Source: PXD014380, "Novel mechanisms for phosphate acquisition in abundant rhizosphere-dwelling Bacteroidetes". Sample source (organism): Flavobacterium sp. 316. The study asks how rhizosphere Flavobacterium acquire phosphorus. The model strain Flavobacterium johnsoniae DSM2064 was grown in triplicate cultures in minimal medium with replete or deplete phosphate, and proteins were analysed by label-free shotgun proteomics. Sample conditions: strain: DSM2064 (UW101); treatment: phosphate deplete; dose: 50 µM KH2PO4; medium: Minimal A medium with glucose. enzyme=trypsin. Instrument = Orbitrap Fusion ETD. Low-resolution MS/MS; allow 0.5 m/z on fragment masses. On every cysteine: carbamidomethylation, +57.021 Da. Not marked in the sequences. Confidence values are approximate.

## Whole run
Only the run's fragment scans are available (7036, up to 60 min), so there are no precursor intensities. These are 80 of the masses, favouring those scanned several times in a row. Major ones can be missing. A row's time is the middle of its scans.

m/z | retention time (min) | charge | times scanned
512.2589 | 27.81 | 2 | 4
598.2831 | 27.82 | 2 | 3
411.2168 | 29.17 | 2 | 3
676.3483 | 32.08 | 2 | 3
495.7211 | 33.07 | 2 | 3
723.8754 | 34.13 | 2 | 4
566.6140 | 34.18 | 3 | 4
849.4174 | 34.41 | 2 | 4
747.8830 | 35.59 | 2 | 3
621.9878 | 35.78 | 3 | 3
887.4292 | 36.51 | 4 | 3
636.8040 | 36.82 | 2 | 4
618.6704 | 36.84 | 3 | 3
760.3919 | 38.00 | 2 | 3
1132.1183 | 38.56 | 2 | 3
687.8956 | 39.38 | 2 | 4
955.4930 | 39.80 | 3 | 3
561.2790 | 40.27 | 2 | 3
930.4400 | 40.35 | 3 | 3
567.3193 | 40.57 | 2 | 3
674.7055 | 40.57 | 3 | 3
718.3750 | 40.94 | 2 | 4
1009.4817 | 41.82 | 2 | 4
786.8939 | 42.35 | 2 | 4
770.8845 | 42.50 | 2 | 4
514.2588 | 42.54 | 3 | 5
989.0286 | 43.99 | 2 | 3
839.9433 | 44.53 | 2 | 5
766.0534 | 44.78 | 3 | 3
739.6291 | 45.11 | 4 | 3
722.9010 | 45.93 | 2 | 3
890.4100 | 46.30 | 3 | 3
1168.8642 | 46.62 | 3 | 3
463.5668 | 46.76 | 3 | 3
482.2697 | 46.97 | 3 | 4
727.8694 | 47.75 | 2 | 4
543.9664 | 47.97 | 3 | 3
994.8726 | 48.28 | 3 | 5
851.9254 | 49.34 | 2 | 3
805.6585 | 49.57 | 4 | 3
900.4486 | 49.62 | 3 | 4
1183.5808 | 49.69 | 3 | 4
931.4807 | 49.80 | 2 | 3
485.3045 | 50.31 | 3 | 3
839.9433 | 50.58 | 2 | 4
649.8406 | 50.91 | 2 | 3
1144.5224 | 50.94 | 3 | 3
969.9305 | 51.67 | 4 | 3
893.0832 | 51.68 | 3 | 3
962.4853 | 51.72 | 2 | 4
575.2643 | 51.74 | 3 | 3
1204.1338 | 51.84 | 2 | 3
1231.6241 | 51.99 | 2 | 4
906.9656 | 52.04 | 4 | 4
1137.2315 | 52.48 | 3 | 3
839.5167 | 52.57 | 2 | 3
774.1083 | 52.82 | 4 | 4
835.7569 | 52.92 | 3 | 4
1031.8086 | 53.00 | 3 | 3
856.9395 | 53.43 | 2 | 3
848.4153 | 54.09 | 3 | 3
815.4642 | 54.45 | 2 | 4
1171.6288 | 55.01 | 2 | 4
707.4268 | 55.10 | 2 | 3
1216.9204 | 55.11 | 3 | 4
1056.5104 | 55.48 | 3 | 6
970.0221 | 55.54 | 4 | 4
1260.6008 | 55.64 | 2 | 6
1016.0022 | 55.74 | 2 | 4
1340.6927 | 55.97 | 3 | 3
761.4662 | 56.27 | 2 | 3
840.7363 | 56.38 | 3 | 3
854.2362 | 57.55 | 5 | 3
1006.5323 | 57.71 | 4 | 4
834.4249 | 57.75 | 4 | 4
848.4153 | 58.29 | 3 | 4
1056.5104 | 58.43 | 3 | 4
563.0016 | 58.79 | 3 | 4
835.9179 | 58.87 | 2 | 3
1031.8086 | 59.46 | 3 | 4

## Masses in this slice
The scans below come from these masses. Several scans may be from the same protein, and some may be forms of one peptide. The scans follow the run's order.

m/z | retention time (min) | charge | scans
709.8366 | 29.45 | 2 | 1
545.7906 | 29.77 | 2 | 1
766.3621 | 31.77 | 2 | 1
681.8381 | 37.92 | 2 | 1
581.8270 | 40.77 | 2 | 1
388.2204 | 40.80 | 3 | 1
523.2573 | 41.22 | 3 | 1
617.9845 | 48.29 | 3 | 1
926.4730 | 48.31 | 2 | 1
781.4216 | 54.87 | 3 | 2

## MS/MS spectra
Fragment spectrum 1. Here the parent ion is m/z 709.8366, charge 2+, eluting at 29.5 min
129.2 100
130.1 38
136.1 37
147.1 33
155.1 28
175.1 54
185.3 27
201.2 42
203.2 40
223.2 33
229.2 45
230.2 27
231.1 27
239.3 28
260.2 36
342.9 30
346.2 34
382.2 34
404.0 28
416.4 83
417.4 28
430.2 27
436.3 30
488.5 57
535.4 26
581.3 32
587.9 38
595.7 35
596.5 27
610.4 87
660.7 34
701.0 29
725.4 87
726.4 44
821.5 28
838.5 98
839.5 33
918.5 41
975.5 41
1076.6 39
Interpretation: VENTHIDYTGNR (confidence 99%)
Ions assigned:
- Imm-Y, 136.1
- y1, 175.1
- a2, 201.2
- b2, 229.2
- y3, 346.2
- y4-NH3, 430.2
- y8 2+, 488.5
- b5, 581.3
- y5, 610.4
- y11 2+, 660.7
- parent-H2O 2+, 701.0
- y6, 725.4
- y6 iso1, 726.4
- y7-NH3, 821.5
- y7, 838.5
- y7 iso1, 839.5
- y8, 975.5
- y9, 1076.6

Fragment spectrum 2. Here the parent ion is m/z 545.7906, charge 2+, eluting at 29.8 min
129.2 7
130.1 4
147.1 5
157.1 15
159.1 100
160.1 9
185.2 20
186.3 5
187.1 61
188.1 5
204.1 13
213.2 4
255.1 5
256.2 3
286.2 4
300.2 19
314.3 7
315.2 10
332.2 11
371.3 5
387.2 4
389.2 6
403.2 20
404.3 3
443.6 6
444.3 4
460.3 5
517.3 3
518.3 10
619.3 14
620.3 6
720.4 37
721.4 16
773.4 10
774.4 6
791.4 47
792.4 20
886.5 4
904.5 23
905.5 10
Interpretation: SVLATTDAQGK (confidence 99%)
Ions assigned:
- y1-H2O, 129.2
- y1, 147.1
- a2, 159.1
- b2, 187.1
- y2, 204.1
- b3, 300.2
- y3-H2O, 314.3
- y3-NH3, 315.2
- y3, 332.2
- b4, 371.3
- y8-H2O 2+, 387.2
- y4, 403.2
- y4 iso1, 404.3
- y5, 518.3
- y6, 619.3
- y6 iso1, 620.3
- y7, 720.4
- y7 iso1, 721.4
- y8-H2O, 773.4
- y8, 791.4
- y8 iso1, 792.4
- y9-H2O, 886.5
- y9, 904.5
- y9 iso1, 905.5

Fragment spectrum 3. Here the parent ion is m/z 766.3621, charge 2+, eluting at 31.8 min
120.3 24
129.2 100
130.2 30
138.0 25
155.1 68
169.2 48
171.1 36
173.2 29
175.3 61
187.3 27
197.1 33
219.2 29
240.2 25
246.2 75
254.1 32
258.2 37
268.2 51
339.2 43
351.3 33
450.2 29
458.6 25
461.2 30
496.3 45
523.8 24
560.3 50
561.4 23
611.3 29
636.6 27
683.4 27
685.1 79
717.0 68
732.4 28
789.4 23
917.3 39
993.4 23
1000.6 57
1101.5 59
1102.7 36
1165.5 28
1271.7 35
Interpretation: VPGITM(ox)QNDQGEAR (confidence 99%)
Ions assigned:
- a2, 169.2
- y1, 175.3
- b2, 197.1
- y2, 246.2
- b3, 254.1
- a4, 339.2
- b5-H2O, 450.2
- y9-H2O 2+, 523.8
- y5, 560.3
- y5 iso1, 561.4
- y13 2+, 717.0
- y7, 789.4
- y8, 917.3
- y10, 1165.5

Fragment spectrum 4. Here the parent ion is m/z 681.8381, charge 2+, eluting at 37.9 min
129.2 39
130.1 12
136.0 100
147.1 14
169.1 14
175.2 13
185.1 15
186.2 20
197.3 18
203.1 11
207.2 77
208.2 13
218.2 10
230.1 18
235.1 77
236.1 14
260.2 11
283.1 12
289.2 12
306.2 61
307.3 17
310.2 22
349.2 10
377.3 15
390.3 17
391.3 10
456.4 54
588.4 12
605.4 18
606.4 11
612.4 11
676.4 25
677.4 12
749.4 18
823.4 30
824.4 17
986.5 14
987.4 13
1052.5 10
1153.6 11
Interpretation: AYAAYFASQATAK (confidence 99%)
Ions assigned:
- y1-H2O, 129.2
- Imm-Y, 136.0
- y1, 147.1
- a2, 207.2
- y2, 218.2
- b2, 235.1
- b3, 306.2
- a4, 349.2
- b4, 377.3
- y4, 390.3
- y6-NH3, 588.4
- y6, 605.4
- y7, 676.4
- y7 iso1, 677.4
- y8, 823.4
- y8 iso1, 824.4
- y9, 986.5

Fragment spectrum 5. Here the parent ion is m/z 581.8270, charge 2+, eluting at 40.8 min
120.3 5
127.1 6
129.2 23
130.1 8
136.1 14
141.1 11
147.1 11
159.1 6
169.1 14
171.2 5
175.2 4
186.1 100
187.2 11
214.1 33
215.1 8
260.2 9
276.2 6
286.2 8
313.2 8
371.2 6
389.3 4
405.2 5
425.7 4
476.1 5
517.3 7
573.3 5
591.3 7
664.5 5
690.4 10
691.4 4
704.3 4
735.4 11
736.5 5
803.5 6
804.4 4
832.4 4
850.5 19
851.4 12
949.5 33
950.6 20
Interpretation: NVVDAFKELK (confidence 99%)
Ions assigned:
- y1-H2O, 129.2
- y1, 147.1
- a2, 186.1
- b2, 214.1
- y2, 260.2
- b3, 313.2
- y3-H2O, 371.2
- y3, 389.3
- y7 2+, 425.7
- y4, 517.3
- y5, 664.5
- y6, 735.4
- y6 iso1, 736.5
- y7-H2O, 832.4
- y7, 850.5
- y7 iso1, 851.4
- y8, 949.5
- y8 iso1, 950.6

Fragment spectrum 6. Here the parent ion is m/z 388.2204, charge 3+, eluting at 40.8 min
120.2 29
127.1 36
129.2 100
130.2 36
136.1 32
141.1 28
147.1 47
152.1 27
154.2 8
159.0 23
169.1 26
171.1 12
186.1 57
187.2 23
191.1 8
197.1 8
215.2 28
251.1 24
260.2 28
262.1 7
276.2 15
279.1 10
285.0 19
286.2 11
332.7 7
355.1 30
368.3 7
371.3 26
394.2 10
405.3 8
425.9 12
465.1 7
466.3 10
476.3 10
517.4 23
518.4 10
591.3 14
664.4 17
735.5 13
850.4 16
The same neutral mass as scan 5, at another charge and at about the same time. The peaks in common include scan 5's y1, y2, y4, y5, y6, y7 and y7 2+.
Interpretation: NVVDAFKELK (confidence 99%)
Ions assigned:
- Imm-F, 120.2
- y1-H2O, 129.2
- y1, 147.1
- a2, 186.1
- b2-NH3, 197.1
- y2, 260.2
- y5 2+, 332.7
- y6 2+, 368.3
- y3-H2O, 371.3
- y7 2+, 425.9
- y8-H2O 2+, 466.3
- y4, 517.4
- y4 iso1, 518.4
- y5, 664.4
- y6, 735.5
- y7, 850.4

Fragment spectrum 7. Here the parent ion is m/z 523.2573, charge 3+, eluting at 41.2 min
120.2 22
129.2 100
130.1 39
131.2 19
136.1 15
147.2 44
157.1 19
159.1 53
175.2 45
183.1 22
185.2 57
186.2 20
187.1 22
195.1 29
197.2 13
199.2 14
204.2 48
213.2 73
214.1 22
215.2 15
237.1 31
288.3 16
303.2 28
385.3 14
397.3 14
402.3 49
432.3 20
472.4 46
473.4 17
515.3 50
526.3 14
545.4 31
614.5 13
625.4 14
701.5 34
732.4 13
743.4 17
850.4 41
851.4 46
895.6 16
Interpretation: TYTMQPGGPYPSLR (confidence 90%)
Ions assigned:
- Imm-Y, 136.1
- y1-H2O, 157.1
- y1, 175.2
- a2, 237.1
- y2, 288.3
- y4 or y9 2+, 472.4
- b5, 625.4
- y6, 732.4

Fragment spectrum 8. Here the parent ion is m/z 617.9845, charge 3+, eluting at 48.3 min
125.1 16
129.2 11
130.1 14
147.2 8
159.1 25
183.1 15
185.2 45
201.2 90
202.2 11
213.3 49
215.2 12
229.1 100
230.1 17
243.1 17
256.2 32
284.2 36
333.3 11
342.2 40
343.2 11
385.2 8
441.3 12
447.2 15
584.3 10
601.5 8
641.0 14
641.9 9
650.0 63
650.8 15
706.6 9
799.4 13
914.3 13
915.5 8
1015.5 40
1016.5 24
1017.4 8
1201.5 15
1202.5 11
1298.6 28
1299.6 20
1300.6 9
Interpretation: VEIVLPWTDNTHNWK (confidence 99%)
Ions assigned:
- y1-H2O, 129.2
- y1-NH3, 130.1
- y1, 147.2
- Imm-W, 159.1
- a2, 201.2
- b2, 229.1
- y2, 333.3
- b3, 342.2
- b4, 441.3
- y3, 447.2
- y4, 584.3
- y9 2+, 601.5
- y10-H2O 2+, 641.0
- y10 2+, 650.0
- y11 2+, 706.6
- y6, 799.4
- y7, 914.3
- y7 iso1, 915.5
- y8, 1015.5
- y8 iso1, 1016.5
- y9, 1201.5
- y9 iso1, 1202.5
- y10, 1298.6
- y10 iso1, 1299.6

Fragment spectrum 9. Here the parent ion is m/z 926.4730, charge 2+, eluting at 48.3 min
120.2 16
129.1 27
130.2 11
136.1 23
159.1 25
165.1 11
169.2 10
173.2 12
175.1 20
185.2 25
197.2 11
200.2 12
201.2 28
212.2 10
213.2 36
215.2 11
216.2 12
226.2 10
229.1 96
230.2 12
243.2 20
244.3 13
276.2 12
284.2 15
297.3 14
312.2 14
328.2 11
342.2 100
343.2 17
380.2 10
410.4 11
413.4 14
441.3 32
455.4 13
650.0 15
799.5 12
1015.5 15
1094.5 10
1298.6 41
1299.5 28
The same neutral mass as scan 8, in a different charge state and at about the same time. Recurring here: that scan's b2, b3, b4, y6, y8, y10 and y10 2+.
Interpretation: VEIVLPWTDNTHNWK (confidence 90%)
Ions assigned:
- y1-H2O, 129.1
- Imm-W, 159.1
- a2, 201.2
- b2, 229.1
- b3, 342.2
- a4, 413.4
- b4, 441.3
- y10 2+, 650.0
- y6, 799.5
- y8, 1015.5
- y10, 1298.6
- y10 iso1, 1299.5

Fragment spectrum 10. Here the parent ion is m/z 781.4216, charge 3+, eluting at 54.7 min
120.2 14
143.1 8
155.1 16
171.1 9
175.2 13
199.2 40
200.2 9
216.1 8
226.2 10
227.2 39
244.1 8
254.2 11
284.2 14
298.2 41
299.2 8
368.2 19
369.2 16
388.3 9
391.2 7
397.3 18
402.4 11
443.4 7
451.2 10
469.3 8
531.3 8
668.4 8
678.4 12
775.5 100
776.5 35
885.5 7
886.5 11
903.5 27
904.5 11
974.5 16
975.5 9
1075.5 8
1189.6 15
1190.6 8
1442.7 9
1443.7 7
Interpretation: IIAVLDAGFPGVNTAQPFENLR (confidence 99%)
Ions assigned:
- Imm-F, 120.2
- y1, 175.2
- a2, 199.2
- b2, 227.2
- b3, 298.2
- y6 2+, 388.3
- b4, 397.3
- y3, 402.4
- y7-H2O 2+, 443.4
- y4, 531.3
- a7, 668.4
- y5, 678.4
- y6, 775.5
- y6 iso1, 776.5
- y7-H2O, 885.5
- y7-NH3, 886.5
- y7, 903.5
- y7 iso1, 904.5
- y8, 974.5
- y8 iso1, 975.5
- y9, 1075.5
- y10, 1189.6
- y10 iso1, 1190.6
- y13, 1442.7
- y13 iso1, 1443.7

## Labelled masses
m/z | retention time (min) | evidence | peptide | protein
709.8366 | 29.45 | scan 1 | VENTHIDYTGNR | TonB-dependent receptor (A0A444W357)
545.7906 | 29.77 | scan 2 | SVLATTDAQGK | chitinase (A0A444W5N3)
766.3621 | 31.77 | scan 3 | VPGITM(ox)QNDQGEAR | TonB-dependent receptor (A0A444W357)
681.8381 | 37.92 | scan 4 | AYAAYFASQATAK | chitinase (A0A444W5N3)
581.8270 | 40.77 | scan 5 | NVVDAFKELK | chitinase (A0A444W5N3)
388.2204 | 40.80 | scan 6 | NVVDAFKELK | chitinase (A0A444W5N3)
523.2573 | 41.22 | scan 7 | TYTMQPGGPYPSLR | chitinase (A0A444W5N3)
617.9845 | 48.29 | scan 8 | VEIVLPWTDNTHNWK | chitinase (A0A444W5N3)
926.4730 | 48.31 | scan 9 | VEIVLPWTDNTHNWK | chitinase (A0A444W5N3)
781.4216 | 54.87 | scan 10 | IIAVLDAGFPGVNTAQPFENLR | Por secretion system C-terminal sorting domain-containing protein (A0ABY0LIW0)

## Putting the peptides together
- Scans 1 and 3: 2 peptides of TonB-dependent receptor (NU08_0970, A0A444W357, Flavobacterium anhuiense). These scans cover residues 155-168 and 619-630 of its 936 residues.
- Scans 2, 4, 5, 6, 7, 8 and 9: 5 peptides of chitinase (NU08_0560, A0A444W5N3, Flavobacterium anhuiense). These scans cover residues 759-769, 850-864, 1291-1300, 1439-1452 and 1475-1487 of its 1578 residues.